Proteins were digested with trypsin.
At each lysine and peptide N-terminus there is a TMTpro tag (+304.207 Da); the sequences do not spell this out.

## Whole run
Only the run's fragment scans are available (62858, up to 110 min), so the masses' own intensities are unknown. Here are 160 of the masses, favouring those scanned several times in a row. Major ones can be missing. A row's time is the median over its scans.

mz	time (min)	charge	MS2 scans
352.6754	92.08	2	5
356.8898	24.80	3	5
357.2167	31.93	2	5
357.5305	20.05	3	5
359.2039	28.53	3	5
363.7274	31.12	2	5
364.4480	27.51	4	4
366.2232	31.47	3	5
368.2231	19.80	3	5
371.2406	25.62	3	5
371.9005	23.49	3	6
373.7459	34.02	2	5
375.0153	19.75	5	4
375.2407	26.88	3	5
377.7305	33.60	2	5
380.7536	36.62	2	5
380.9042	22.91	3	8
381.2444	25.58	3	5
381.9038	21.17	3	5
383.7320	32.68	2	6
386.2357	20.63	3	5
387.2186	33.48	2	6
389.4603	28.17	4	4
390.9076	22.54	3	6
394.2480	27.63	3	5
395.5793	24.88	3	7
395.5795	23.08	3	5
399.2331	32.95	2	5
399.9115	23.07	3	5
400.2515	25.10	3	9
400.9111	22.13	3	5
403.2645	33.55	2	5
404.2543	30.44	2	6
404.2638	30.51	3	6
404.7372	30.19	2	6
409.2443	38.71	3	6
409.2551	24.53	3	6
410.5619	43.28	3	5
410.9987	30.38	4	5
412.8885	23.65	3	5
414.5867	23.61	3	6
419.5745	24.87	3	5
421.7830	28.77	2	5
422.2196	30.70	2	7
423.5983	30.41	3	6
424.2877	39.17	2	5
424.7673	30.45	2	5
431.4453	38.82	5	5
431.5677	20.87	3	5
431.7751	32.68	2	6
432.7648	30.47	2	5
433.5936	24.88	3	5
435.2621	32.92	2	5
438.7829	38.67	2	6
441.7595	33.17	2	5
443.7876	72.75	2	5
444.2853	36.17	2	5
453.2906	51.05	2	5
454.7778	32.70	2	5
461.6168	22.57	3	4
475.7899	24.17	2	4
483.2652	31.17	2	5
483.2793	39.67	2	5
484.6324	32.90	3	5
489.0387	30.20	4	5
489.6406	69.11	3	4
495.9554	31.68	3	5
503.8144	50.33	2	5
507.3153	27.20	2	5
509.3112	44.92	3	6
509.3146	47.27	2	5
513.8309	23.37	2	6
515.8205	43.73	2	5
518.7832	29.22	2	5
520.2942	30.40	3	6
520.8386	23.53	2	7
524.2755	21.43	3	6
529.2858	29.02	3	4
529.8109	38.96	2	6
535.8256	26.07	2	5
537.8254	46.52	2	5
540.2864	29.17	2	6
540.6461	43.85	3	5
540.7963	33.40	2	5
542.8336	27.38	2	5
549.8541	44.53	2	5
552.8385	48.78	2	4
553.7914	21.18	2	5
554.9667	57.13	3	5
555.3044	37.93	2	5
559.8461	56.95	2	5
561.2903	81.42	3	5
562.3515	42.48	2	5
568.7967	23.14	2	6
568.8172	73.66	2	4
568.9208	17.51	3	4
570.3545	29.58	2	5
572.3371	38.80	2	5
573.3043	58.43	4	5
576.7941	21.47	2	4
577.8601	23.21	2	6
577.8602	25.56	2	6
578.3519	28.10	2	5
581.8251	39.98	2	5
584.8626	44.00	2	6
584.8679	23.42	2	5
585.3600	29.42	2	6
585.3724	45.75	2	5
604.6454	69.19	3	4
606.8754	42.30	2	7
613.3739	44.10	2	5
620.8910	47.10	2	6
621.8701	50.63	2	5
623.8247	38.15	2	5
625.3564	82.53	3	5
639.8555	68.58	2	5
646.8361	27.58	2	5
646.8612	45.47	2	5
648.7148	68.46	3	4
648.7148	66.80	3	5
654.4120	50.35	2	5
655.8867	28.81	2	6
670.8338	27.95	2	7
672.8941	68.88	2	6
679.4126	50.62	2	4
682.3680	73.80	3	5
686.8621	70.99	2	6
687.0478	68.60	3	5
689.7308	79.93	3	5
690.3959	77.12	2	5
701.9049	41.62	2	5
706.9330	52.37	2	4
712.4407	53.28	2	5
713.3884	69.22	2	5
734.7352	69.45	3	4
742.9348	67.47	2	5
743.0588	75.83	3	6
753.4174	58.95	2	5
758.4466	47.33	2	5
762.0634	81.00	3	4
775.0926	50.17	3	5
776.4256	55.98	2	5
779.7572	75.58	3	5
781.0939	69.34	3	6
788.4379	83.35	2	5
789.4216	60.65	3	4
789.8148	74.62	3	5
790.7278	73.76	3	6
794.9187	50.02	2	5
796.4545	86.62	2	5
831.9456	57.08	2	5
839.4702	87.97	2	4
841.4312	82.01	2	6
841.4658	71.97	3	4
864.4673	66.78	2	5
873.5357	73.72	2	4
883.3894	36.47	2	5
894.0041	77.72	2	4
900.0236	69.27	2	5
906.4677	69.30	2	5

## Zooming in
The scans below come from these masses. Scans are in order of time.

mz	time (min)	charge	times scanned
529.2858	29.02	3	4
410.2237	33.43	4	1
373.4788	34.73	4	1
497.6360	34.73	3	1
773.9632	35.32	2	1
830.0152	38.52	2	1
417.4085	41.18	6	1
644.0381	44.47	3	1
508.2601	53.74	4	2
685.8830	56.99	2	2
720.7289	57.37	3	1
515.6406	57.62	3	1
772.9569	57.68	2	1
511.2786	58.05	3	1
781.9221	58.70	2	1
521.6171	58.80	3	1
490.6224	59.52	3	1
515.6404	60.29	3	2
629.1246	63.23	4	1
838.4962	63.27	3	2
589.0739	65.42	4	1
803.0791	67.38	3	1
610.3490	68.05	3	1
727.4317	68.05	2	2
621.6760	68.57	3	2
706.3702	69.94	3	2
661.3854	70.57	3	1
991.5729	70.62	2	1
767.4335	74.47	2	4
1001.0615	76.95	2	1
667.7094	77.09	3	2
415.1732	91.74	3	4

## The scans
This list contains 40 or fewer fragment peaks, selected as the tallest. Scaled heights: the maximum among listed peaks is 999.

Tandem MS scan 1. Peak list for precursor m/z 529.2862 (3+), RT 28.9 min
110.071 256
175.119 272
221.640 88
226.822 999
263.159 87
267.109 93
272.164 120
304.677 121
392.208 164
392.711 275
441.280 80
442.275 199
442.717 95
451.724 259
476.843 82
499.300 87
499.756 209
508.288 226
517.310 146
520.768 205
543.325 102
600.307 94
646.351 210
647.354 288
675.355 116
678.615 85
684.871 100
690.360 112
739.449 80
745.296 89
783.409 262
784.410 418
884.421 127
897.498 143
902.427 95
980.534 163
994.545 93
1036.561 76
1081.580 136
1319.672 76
What each peak is: 175.119: y1; 783.409: y6; 110.071: immonium H; 646.351: y5; 442.275: b1; 392.208: y6++; 517.310: y4; 272.164: b2++; 690.360: b3; 543.325: b2; 221.640: b1++; 499.300: y4-H2O; 263.159: b2-H2O++
Putative IDs:
1) HTM(ox)IHEQITR [0.99]

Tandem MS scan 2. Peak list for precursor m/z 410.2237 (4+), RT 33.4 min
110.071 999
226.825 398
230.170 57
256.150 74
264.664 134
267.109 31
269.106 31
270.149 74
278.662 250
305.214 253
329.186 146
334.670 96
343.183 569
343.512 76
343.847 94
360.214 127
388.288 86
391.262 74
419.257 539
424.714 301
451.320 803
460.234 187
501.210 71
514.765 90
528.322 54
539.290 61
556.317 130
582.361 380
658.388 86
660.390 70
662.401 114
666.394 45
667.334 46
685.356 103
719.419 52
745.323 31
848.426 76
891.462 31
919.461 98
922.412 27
What each peak is: 110.071: immonium H; 451.320: y1; 343.183: b3++; 419.257: b1; 582.361: y2; 424.714: b4++; 305.214: intact tag; 278.662: b2++; 460.234: b5++; 556.317: b2; 360.214: y3++; 685.356: b3; 919.461: b5; 334.670: b3-NH3++; 848.426: b4; 391.262: a1; 270.149: b2-NH3++; 501.210: int HEYA; 539.290: b2-NH3; 528.322: a2; 719.419: y3; 269.106: int HM; 267.109: int HE; 891.462: a5
Putative IDs:
1) NHEYAHMK [0.99]

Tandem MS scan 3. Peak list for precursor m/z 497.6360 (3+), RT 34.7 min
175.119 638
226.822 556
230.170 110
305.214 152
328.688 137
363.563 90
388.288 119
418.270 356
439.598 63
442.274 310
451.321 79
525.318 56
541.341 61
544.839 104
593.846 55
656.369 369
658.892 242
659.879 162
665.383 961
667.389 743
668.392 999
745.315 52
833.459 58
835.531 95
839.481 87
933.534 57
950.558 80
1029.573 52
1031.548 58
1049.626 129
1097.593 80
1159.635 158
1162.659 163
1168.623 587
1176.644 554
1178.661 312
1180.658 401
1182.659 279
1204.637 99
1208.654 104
What each peak is: 175.119: y1; 656.369: b3; 418.270: y4++; 442.274: b1; 658.892: b6++; 305.214: intact tag; 328.688: b3++; 1049.626: y6; 544.839: b4++; 835.531: y4; 950.558: y5; 541.341: b2; 933.534: y5-NH3; 525.318: y6++
Putative IDs:
1) HVDKIDR [0.99]

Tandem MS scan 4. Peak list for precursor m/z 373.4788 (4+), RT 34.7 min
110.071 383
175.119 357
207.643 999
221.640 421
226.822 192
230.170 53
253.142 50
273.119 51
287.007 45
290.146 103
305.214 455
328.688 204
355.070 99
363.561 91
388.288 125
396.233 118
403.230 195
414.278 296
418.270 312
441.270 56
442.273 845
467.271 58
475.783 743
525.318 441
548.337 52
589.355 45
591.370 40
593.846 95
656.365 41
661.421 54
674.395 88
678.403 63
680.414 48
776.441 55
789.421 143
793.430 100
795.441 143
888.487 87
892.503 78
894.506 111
Same neutral mass as scan 3, in a different charge state and at about the same time. Shared peaks include scan 3's b1, b3, b3++, y1, y4++ and y6++.
What each peak is: 442.273: b1; 475.783: y5++; 305.214: intact tag; 525.318: y6++; 221.640: b1++; 110.071: immonium H; 175.119: y1; 418.270: y4++; 414.278: a1; 328.688: b3++; 403.230: y3; 290.146: y2; 363.561: b4+++; 467.271: y5-NH3++; 776.441: int DKID; 661.421: int DKI; 548.337: int DK; 273.119: y2-NH3; 656.365: b3
Putative IDs:
1) HVDKIDR [0.99]

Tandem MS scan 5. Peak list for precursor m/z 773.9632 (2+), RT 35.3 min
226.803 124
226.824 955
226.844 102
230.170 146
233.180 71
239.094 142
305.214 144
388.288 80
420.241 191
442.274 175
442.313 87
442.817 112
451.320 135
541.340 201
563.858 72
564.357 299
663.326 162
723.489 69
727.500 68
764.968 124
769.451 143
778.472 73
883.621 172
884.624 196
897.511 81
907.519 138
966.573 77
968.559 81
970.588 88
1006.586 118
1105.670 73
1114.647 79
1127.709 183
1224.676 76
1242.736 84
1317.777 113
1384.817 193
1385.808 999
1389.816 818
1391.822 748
What each peak is: 541.340: b2; 442.274: b1; 305.214: intact tag; 769.451: b4; 907.519: y5; 451.320: y1; 764.968: precursor-H2O++; 1006.586: y6; 968.559: b6; 897.511: b5; 778.472: y4
Putative IDs:
1) HVVEQAQK [0.99]

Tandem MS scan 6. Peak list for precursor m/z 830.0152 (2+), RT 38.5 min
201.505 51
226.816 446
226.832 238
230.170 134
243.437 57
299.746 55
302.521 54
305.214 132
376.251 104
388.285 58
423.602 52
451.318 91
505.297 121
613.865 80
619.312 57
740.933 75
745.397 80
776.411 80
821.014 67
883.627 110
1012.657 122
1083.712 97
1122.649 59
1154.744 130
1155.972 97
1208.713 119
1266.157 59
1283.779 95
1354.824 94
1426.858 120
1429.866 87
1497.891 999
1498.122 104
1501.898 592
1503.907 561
What each peak is: 305.214: intact tag; 1154.744: y5; 1012.657: y3; 505.297: b2; 1208.713: b6; 883.627: y2; 376.251: b1; 1083.712: y4; 1283.779: y6; 451.318: y1; 776.411: b5; 821.014: precursor-H2O++
Putative IDs:
1) AEAAEKK [0.99]

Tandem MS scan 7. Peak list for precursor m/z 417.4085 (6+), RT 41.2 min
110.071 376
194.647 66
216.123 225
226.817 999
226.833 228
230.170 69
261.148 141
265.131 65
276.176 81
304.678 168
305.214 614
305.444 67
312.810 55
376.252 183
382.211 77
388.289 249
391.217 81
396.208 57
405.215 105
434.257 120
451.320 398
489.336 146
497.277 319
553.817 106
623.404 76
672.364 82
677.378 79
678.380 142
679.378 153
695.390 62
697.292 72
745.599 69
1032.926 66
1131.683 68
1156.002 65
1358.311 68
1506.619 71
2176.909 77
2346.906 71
What each peak is: 305.214: intact tag; 451.320: y1; 110.071: immonium H; 497.277: b6++; 434.257: b1; 553.817: b7++; 405.215: b4++; 672.364: b3; 677.378: y3-H2O; 695.390: y3; 396.208: b4-H2O++
Putative IDs:
1) EHTHLALHKEDEK [0.99]

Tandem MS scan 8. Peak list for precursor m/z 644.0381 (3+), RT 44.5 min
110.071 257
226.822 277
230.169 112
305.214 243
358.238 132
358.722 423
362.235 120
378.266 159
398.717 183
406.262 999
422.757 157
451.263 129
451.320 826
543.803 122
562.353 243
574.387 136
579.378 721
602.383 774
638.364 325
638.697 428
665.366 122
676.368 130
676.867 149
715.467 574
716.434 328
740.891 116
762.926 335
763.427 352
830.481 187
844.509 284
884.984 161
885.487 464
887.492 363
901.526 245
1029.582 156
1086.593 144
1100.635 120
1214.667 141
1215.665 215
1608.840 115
What each peak is: 406.262: b1; 451.320: y1; 602.383: b3; 579.378: y2; 715.467: b4; 638.697: precursor-NH3+++ isotope; 358.722: y3++; 763.427: y11++ isotope; 762.926: y11++; 716.434: y3; 638.364: precursor-NH3+++; 844.509: b5; 110.071: immonium H; 901.526: b6; 305.214: intact tag; 562.353: y2-NH3; 830.481: y4; 378.266: a1; 1029.582: b7; 676.867: b10++ isotope; 1086.593: y7; 1214.667: b9; 574.387: a3; 676.368: b10++; 451.263: y5++; 543.803: y7++; 1100.635: b8
Putative IDs:
1) TPVLEGQANHQK [0.99]

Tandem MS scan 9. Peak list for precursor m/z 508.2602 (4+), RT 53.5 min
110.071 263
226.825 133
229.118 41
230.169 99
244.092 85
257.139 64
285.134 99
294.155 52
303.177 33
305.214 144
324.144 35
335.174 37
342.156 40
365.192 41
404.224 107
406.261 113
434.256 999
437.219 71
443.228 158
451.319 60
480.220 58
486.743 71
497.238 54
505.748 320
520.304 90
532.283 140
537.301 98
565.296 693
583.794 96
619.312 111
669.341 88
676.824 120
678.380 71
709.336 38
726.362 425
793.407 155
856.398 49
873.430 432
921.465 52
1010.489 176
What each peak is: 434.256: b1; 565.296: b2; 873.430: y7; 726.362: y6; 505.748: y8++; 110.071: immonium H; 1010.489: y8; 793.407: b4; 305.214: intact tag; 532.283: y4; 676.824: y12++; 406.261: a1; 619.312: y11++; 404.224: y3; 285.134: int HF; 537.301: a2; 583.794: y10++; 669.341: y5; 244.092: int DAG; 437.219: y7++; 678.380: b3; 257.139: int HF-CO; 497.238: y8-NH3++; 921.465: b6; 294.155: int GVH; 856.398: y7-NH3; 229.118: int LD; 365.192: int AGVH; 342.156: int HFG; 709.336: y6-NH3; 335.174: y5++; 303.177: y2
Putative IDs:
1) EMLDAGVHFGHQTQR [0.99]

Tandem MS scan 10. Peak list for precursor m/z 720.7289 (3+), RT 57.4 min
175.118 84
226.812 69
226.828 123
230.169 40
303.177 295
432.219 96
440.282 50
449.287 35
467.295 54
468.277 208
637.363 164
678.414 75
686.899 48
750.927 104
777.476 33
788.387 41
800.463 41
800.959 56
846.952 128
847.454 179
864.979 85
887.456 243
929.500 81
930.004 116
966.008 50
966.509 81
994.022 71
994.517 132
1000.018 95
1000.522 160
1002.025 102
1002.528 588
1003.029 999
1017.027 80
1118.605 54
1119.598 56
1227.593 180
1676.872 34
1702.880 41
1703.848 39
What each peak is: 303.177: y2; 887.456: y7; 468.277: b1; 1227.593: y10; 847.454: y14++ isotope; 637.363: b8++; 846.952: y14++; 930.004: b13++ isotope; 750.927: b10++; 432.219: y3; 864.979: b12++; 175.118: y1; 929.500: b13++; 678.414: b3; 800.959: b11++ isotope; 467.295: b5++; 440.282: a1; 686.899: b9++; 800.463: b11++; 788.387: y6; 777.476: b4
Putative IDs:
1) YPIVRPQDVQVEEQR [0.99]

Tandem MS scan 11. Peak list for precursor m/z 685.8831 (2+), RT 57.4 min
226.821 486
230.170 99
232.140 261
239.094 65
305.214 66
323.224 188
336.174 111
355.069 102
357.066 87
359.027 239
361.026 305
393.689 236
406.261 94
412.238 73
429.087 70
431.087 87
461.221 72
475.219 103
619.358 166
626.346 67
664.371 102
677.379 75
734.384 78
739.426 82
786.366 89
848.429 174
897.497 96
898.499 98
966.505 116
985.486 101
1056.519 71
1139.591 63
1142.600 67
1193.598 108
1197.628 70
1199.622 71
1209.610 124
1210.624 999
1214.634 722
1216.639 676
What each peak is: 232.140: y2; 898.499: b6 isotope; 897.497: b6; 406.261: b1; 739.426: b4; 626.346: b3; 305.214: intact tag
Putative IDs:
1) TYGLTGIEGR [0.90]

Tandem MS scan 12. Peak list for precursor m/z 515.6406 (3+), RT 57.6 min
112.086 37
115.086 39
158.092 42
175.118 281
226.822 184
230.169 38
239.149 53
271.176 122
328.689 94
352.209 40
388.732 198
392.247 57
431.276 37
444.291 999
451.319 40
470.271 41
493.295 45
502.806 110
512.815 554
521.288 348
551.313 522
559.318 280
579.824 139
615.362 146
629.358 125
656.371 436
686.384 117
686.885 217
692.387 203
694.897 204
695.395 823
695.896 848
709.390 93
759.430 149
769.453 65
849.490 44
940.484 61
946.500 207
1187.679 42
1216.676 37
What each peak is: 444.291: y4; 512.815: y9++; 551.313: b7++; 656.371: y6; 521.288: b2; 175.118: y1; 559.318: y5; 388.732: b4++; 759.430: b4-NH3; 579.824: b8++; 629.358: b9++; 271.176: y2-NH3; 328.689: y6++; 769.453: y7; 392.247: b1; 493.295: a2; 158.092: y1-NH3; 112.086: immonium R-NH3
Putative IDs:
1) SEVRLPN(deam)GVLR [0.99]

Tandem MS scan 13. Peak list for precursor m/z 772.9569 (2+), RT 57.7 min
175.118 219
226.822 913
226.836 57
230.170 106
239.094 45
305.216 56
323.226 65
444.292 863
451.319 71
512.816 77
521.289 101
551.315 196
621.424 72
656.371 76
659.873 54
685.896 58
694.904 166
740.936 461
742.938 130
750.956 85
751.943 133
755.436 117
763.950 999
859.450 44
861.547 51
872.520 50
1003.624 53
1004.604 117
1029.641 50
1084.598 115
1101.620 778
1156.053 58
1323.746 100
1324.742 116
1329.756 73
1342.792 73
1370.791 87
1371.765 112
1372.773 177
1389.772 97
What each peak is: 763.950: precursor-H2O++; 444.292: y4; 1101.620: b7; 175.118: y1; 551.315: b7++; 1084.598: b7-NH3; 521.289: b2; 1370.791: b10; 512.816: y9++; 656.371: y6; 1342.792: a10; 685.896: b10++; 305.216: intact tag; 872.520: b5-NH3
Putative IDs:
1) SEVRLPN(deam)GVLR [0.40]
2) none of these [0.60]

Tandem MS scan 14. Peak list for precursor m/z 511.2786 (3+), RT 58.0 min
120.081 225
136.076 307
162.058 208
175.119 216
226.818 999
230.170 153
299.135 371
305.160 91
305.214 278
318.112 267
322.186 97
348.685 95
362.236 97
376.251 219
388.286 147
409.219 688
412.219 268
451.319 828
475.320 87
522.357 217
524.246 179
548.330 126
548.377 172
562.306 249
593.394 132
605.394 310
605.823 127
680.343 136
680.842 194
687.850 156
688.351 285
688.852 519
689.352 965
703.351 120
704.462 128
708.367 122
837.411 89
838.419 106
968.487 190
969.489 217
What each peak is: 409.219: y3; 136.076: immonium Y; 305.214: intact tag; 562.306: b7++; 120.081: immonium F; 376.251: b1; 175.119: y1; 524.246: y4; 605.823: b8++; 708.367: y6; 322.186: y2; 305.160: y2-NH3; 837.411: y7
Putative IDs:
1) AYREALDSFR [0.95]

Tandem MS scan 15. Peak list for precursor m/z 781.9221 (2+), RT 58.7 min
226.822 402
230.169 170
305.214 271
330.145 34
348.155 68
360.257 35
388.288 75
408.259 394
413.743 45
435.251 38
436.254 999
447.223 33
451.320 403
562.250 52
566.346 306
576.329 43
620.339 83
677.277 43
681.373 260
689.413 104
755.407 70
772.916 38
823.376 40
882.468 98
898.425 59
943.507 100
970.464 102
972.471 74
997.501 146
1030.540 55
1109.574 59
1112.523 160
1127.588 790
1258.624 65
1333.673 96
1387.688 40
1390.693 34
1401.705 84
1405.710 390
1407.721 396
What each peak is: 436.254: b1; 1127.588: y7; 451.320: y1; 408.259: a1; 566.346: y2; 305.214: intact tag; 681.373: y3; 1112.523: b7; 997.501: b6; 943.507: y5; 882.468: b5; 620.339: b3; 348.155: int PSY; 1109.574: y7-H2O; 1030.540: y6; 562.250: int PSYVD; 677.277: int PSYVDD; 772.916: precursor-H2O++; 330.145: int PSY-H2O; 447.223: int PSYV
Putative IDs:
1) MPSYVDDK [0.99]

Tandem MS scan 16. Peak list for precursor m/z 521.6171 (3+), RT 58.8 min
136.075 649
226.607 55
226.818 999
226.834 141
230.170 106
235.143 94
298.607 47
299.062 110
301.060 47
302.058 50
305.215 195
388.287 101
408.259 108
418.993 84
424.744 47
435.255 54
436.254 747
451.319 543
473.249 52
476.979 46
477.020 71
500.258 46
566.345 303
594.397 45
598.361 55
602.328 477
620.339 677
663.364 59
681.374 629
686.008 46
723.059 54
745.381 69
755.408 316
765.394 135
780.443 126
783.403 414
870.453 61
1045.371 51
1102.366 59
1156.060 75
Same neutral mass as scan 15, in a different charge state and at about the same time. Shared peaks include that scan's b1, b3, y1, y2 and y3.
What each peak is: 436.254: b1; 620.339: b3; 136.075: immonium Y; 681.374: y3; 451.319: y1; 602.328: b3-H2O; 783.403: b4; 755.408: a4; 566.345: y2; 305.215: intact tag; 765.394: b4-H2O; 780.443: y4; 408.259: a1; 663.364: y3-H2O
Putative IDs:
1) MPSYVDDK [0.99]

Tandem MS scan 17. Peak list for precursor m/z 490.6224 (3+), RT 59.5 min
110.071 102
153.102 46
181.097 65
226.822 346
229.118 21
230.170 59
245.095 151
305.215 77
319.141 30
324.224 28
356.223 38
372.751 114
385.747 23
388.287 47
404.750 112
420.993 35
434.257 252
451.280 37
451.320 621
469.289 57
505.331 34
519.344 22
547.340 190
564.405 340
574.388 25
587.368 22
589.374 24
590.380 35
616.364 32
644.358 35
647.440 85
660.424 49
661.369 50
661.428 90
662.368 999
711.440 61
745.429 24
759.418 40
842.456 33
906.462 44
What each peak is: 662.368: b3; 451.320: y1; 564.405: y2; 434.257: b1; 547.340: b2; 245.095: int PM(ox); 372.751: y4-CH4SO++; 404.750: y4++; 647.440: y3-CH4SO; 305.215: intact tag; 711.440: y3; 469.289: precursor-CH4SO+++; 906.462: b5; 759.418: b4; 356.223: y3++; 644.358: b3-H2O; 842.456: b5-CH4SO; 324.224: y3-CH4SO++; 519.344: a2; 229.118: int LD
Putative IDs:
1) ELDPM(ox)IK [0.50]
2) ELDPM(ox)LK [0.50]
The I/L forms fit the peaks equally well.

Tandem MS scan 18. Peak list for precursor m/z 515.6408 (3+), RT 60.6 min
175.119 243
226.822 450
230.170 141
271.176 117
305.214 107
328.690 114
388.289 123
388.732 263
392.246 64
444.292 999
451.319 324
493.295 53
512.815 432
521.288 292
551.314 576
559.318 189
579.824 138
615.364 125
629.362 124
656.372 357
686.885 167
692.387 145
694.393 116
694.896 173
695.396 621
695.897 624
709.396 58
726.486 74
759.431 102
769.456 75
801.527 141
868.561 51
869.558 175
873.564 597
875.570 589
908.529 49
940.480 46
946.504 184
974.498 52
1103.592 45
The same precursor as scan 12, but 3 min later. Shared peaks include that scan's b9++, y1, y4, y5, y6, y6++, y7 and y9++.
What each peak is: 444.292: y4; 551.314: b7++; 512.815: y9++; 656.372: y6; 521.288: b2; 388.732: b4++; 175.119: y1; 559.318: y5; 579.824: b8++; 629.362: b9++; 271.176: y2-NH3; 328.690: y6++; 305.214: intact tag; 759.431: b4-NH3; 769.456: y7; 392.246: b1; 493.295: a2; 908.529: y8-NH3
Putative IDs:
1) SEVRLPN(deam)GVLR [0.99]

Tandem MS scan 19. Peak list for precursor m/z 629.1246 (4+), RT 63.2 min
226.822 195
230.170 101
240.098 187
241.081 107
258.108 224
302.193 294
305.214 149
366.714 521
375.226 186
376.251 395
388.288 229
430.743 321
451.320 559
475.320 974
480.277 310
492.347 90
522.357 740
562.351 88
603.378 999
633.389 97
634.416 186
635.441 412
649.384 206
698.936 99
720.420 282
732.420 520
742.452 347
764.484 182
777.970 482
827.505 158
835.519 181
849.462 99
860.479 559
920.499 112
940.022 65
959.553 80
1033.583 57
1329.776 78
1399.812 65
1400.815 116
What each peak is: 603.378: b3; 475.320: b2; 522.357: y2; 860.479: b5; 451.320: y1; 732.420: b4; 777.970: y9++; 635.441: y3; 376.251: b1; 742.452: y8++; 720.420: int ASEK; 258.108: int QE; 649.384: int SEK; 240.098: int QE-H2O; 634.416: y6++; 764.484: y4; 835.519: y5; 827.505: y10++; 305.214: intact tag; 698.936: y7++; 633.389: int EKA; 562.351: int EK; 959.553: b6; 940.022: b12++
Putative IDs:
1) AVQEQVASEKAELAK [0.99]

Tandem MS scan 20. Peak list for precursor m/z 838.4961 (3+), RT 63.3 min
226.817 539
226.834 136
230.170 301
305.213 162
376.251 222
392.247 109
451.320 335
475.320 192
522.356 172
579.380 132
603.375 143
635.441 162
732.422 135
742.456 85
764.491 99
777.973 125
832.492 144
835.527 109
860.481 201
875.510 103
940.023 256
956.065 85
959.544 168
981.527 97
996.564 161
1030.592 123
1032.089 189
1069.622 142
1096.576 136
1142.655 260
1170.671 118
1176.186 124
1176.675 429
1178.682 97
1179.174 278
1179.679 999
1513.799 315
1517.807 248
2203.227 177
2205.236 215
Same neutral mass as scan 19, in a different charge state and at about the same time. The peaks in common include that scan's b12++, y1, y2, y3, y4, y5, y8++ and y9++.
What each peak is: 451.320: y1; 940.023: b12++; 376.251: b1; 860.481: b5; 475.320: b2; 1032.089: b14++; 522.356: y2; 959.544: b6; 635.441: y3; 305.213: intact tag; 996.564: b13++; 832.492: precursor-H2O+++; 603.375: b3; 1069.622: y14++; 732.422: b4; 777.973: y9++; 1030.592: b7; 835.527: y5; 875.510: b11++; 764.491: y4; 956.065: y12++; 742.456: y8++
Putative IDs:
1) AVQEQVASEKAELAK [0.99]

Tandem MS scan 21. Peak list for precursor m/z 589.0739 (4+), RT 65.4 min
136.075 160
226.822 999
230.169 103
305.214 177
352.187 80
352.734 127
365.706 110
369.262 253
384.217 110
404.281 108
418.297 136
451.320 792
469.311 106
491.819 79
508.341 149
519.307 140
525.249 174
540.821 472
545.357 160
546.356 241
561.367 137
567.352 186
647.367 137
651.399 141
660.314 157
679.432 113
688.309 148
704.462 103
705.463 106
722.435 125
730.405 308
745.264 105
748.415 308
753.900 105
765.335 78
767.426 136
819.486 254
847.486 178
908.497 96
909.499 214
What each peak is: 451.320: y1; 730.405: b4-H2O; 748.415: b4; 819.486: y5; 847.486: b5; 305.214: intact tag; 525.249: int PPMAQ; 136.075: immonium Y; 688.309: int PPMAQY; 651.399: y3; 519.307: b2; 647.367: b3; 722.435: y4; 404.281: b1; 753.900: y11++
Putative IDs:
1) VDQTVPPMAQYPAAEK [0.99]

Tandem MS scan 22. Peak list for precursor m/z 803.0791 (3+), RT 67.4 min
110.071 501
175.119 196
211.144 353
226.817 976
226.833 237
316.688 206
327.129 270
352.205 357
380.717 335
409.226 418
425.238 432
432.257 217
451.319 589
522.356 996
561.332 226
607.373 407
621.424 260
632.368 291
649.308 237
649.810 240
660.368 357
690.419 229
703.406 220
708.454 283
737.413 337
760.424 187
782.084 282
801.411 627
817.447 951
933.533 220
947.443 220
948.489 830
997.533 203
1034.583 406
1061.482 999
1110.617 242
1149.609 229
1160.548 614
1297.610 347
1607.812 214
What each peak is: 1061.482: y10; 801.411: b4; 1160.548: y11; 110.071: immonium H; 660.368: y6; 1297.610: y12; 737.413: b4-CH4SO; 1110.617: b7; 649.810: y12++ isotope; 649.308: y12++; 933.533: b6-CH4SO; 947.443: y9; 432.257: y4; 997.533: b6; 175.119: y1
Putative IDs:
1) M(ox)TFTPVLHVNGDDVESAVR [0.99]

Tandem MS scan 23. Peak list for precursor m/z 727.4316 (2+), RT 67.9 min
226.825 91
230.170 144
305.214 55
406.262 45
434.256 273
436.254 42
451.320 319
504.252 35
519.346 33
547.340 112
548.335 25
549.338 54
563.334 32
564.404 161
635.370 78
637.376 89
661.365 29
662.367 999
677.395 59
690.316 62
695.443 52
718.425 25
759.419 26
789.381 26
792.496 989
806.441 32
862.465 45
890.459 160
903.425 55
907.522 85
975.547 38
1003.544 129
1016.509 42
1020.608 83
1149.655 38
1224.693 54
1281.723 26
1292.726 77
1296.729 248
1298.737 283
What each peak is: 662.367: b3; 792.496: y4; 451.320: y1; 434.256: b1; 564.404: y2; 890.459: b5; 1003.544: b6; 547.340: b2; 907.522: y5; 1020.608: y6; 305.214: intact tag; 695.443: y3; 862.465: a5; 406.262: a1; 975.547: a6; 519.346: a2; 759.419: b4; 718.425: precursor-H2O++
Putative IDs:
1) ELDPMIK [0.50]
2) ELDPMLK [0.50]
The I/L forms fit the peaks equally well.
Further peaks fit a co-eluting peptide: MIQEQTMLNVADNSGAR (3+), giving 504.252: y5; 549.338: b2; 677.395: b3; 690.316: y7; 789.381: y8; 806.441: b4; 903.425: y9; 1016.509: y10

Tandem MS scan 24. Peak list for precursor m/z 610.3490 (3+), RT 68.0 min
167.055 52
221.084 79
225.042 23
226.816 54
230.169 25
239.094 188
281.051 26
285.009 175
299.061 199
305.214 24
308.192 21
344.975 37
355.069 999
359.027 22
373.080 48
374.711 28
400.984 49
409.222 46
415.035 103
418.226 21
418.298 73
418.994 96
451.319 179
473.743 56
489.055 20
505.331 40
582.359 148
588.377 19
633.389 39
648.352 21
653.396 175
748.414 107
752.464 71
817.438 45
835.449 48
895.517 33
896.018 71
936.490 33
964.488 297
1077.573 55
What each peak is: 964.488: b6; 451.319: y1; 653.396: y3; 582.359: y2; 748.414: b4; 418.298: b1; 752.464: y4; 1077.573: b7; 835.449: b5; 817.438: b5-H2O; 505.331: b2; 633.389: b3; 936.490: a6; 305.214: intact tag
Putative IDs:
1) LSQDSEIVAMK [0.99]

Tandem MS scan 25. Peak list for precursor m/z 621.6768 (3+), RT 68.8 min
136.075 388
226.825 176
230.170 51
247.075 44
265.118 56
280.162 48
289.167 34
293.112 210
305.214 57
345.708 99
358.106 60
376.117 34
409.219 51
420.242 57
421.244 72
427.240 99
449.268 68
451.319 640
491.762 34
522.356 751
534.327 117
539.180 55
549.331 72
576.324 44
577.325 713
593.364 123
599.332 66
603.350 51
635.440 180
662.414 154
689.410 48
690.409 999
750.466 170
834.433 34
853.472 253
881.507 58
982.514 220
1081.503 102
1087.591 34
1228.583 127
What each peak is: 690.409: b4; 522.356: y2; 577.325: b3; 451.319: y1; 136.075: immonium Y; 853.472: b5; 982.514: b6; 293.112: int YE; 635.440: y3; 750.466: y4; 662.414: a4; 1228.583: b8; 549.331: a3; 449.268: b2; 358.106: int EMD-H2O; 881.507: y5; 305.214: intact tag; 265.118: int YE-CO; 539.180: int YEMD; 247.075: int MD; 376.117: int EMD
Putative IDs:
1) GSQIYEMDLAK [0.99]

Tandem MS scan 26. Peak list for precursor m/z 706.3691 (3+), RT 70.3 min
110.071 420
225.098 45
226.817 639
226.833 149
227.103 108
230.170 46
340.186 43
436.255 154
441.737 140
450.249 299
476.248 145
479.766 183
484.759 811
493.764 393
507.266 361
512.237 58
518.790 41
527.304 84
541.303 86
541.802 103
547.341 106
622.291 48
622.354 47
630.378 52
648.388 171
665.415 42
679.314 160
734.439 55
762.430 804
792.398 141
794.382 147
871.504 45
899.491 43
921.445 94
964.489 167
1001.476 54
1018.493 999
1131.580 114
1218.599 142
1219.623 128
What each peak is: 1018.493: y10; 484.759: b6-H2O++; 762.430: b4; 110.071: immonium H; 493.764: b6++; 507.266: y5; 450.249: b5++; 648.388: b3; 679.314: y7; 1218.599: y12; 792.398: y8; 441.737: b5-NH3++; 1131.580: y11; 227.103: int PE; 547.341: b2; 541.802: b7-H2O++ isotope; 921.445: y9; 541.303: b7-H2O++; 512.237: int PEIGD; 734.439: a4; 1001.476: y10-NH3; 630.378: b3-H2O; 622.291: y6; 225.098: int HS; 340.186: int LPE; 899.491: b5
Putative IDs:
1) ELTNHSLPEIGDAFGGR [0.99]

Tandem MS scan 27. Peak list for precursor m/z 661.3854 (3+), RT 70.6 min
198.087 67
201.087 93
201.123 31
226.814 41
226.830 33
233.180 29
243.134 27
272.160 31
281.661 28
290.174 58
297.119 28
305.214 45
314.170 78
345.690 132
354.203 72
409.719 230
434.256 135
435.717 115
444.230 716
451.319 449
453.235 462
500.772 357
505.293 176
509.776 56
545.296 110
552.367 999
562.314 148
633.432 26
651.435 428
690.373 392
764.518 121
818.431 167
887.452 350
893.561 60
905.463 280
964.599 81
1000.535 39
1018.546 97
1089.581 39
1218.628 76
What each peak is: 552.367: y2; 451.319: y1; 651.435: y3; 690.373: b4; 887.452: b6-H2O; 905.463: b6; 505.293: b2; 818.431: b5; 562.314: b3; 434.256: b1; 764.518: y4; 1018.546: b7; 201.087: int AE; 964.599: y6; 314.170: int IAE; 1218.628: b9; 893.561: y5; 305.214: intact tag; 1000.535: b7-H2O; 1089.581: b8; 201.123: int SI; 272.160: int SIA; 243.134: int EL
Putative IDs:
1) EAGQQSIAELVTK [0.99]

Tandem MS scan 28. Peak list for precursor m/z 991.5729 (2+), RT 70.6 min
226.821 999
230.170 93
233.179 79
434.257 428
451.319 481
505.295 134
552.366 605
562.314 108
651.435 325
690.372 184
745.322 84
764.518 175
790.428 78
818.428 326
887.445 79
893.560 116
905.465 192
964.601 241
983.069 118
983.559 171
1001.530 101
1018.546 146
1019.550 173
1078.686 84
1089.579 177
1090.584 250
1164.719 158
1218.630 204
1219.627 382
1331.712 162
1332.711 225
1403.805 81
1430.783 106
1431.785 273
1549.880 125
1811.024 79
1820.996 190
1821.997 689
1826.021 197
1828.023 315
The same neutral mass as scan 27, in a different charge state and at about the same time. Shared peaks include that scan's b8, b9, y1, y2, y3, y4, y5 and y6.
What each peak is: 552.366: y2; 451.319: y1; 434.257: b1; 818.428: b5; 651.435: y3; 964.601: y6; 1332.711: b10 isotope; 1218.630: b9; 905.465: b6; 690.372: b4; 1089.579: b8; 764.518: y4; 1019.550: b7 isotope; 1331.712: b10; 1164.719: y8; 1018.546: b7; 505.295: b2; 983.069: precursor-NH3++; 893.560: y5; 562.314: b3; 1430.783: b11; 1001.530: b7-NH3; 1403.805: y10-NH3; 887.445: b6-H2O
Putative IDs:
1) EAGQQSIAELVTK [0.99]

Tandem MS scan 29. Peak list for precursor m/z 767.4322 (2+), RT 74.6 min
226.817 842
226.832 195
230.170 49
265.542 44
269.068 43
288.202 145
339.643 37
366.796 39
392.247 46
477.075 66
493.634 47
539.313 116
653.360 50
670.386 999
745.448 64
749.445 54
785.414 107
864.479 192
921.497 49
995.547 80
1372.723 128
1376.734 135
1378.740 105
What each peak is: 670.386: y6; 864.479: b5; 288.202: y2; 539.313: b2; 785.414: y7; 995.547: y9; 749.445: b4; 653.360: y6-NH3; 921.497: b6; 392.247: b1
Putative IDs:
1) SFPLN(deam)GPVEIR [0.99]

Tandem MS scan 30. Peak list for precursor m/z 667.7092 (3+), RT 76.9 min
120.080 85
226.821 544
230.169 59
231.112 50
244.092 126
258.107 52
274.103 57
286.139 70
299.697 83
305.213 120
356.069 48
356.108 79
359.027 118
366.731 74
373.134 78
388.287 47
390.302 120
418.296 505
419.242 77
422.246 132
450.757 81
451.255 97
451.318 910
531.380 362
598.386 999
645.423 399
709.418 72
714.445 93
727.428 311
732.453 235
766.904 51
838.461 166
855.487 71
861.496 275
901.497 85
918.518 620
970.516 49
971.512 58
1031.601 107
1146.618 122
What each peak is: 598.386: y2; 451.318: y1; 918.518: b6; 418.296: b1; 645.423: b3; 531.380: b2; 727.428: y3; 861.496: b5; 732.453: b4; 838.461: y4-NH3; 244.092: int DQ; 1146.618: b8; 305.213: intact tag; 390.302: a1; 1031.601: b7; 714.445: b4-H2O; 901.497: b6-NH3; 120.080: immonium F; 299.697: y2++; 373.134: int DQE; 419.242: y4-H2O++; 709.418: y3-H2O; 855.487: y4; 286.139: int GLD; 971.512: y5 isotope; 274.103: int SEG; 258.107: int QE; 970.516: y5
Putative IDs:
1) ILNSEGLDQEFK [0.99]

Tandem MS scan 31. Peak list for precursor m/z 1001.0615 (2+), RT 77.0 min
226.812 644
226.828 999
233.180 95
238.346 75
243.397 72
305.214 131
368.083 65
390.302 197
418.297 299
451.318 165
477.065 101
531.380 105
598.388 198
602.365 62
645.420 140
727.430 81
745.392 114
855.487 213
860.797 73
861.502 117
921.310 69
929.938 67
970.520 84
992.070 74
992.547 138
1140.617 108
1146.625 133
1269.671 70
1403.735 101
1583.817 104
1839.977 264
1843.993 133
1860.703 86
The same neutral mass as scan 30, in a different charge state and at about the same time. Shared peaks include scan 30's b3, b5, b8, y1, y2, y3, y4 and y5.
What each peak is: 418.297: b1; 855.487: y4; 598.388: y2; 390.302: a1; 451.318: y1; 645.420: b3; 992.547: precursor-NH3++; 1146.625: b8; 305.214: intact tag; 861.502: b5; 1140.617: y7; 531.380: b2; 1583.817: y11; 1403.735: b10; 970.520: y5; 727.430: y3; 1269.671: y8
Putative IDs:
1) ILNSEGLDQEFK [0.99]

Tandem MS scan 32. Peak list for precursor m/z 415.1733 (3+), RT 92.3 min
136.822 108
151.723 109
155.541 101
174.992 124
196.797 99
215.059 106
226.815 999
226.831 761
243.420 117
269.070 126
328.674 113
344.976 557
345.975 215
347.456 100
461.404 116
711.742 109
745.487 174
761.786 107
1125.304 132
What each peak is: none made
Putative IDs: not identified

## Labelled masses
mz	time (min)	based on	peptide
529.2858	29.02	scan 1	HTM(ox)IHEQITR
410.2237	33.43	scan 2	NHEYAHMK
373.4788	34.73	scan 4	HVDKIDR
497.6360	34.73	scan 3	HVDKIDR
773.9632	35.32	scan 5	HVVEQAQK
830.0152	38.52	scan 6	AEAAEKK
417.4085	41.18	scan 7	EHTHLALHKEDEK
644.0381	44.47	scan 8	TPVLEGQANHQK
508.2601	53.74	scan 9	EMLDAGVHFGHQTQR
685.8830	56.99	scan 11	TYGLTGIEGR
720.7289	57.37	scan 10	YPIVRPQDVQVEEQR
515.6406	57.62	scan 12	SEVRLPN(deam)GVLR
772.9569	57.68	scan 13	SEVRLPN(deam)GVLR (only a guess)
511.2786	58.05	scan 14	AYREALDSFR
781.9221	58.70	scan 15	MPSYVDDK
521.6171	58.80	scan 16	MPSYVDDK
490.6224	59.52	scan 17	ELDPM(ox)IK (I or L uncertain)
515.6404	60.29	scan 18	SEVRLPN(deam)GVLR
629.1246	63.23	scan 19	AVQEQVASEKAELAK
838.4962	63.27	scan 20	AVQEQVASEKAELAK
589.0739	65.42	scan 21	VDQTVPPMAQYPAAEK
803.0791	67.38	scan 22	M(ox)TFTPVLHVNGDDVESAVR
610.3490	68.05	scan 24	LSQDSEIVAMK
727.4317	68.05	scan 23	ELDPMIK (I or L uncertain)
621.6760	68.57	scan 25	GSQIYEMDLAK
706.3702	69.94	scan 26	ELTNHSLPEIGDAFGGR
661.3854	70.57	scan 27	EAGQQSIAELVTK
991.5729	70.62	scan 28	EAGQQSIAELVTK
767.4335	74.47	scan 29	SFPLN(deam)GPVEIR
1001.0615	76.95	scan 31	ILNSEGLDQEFK
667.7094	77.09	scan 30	ILNSEGLDQEFK
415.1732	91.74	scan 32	not assigned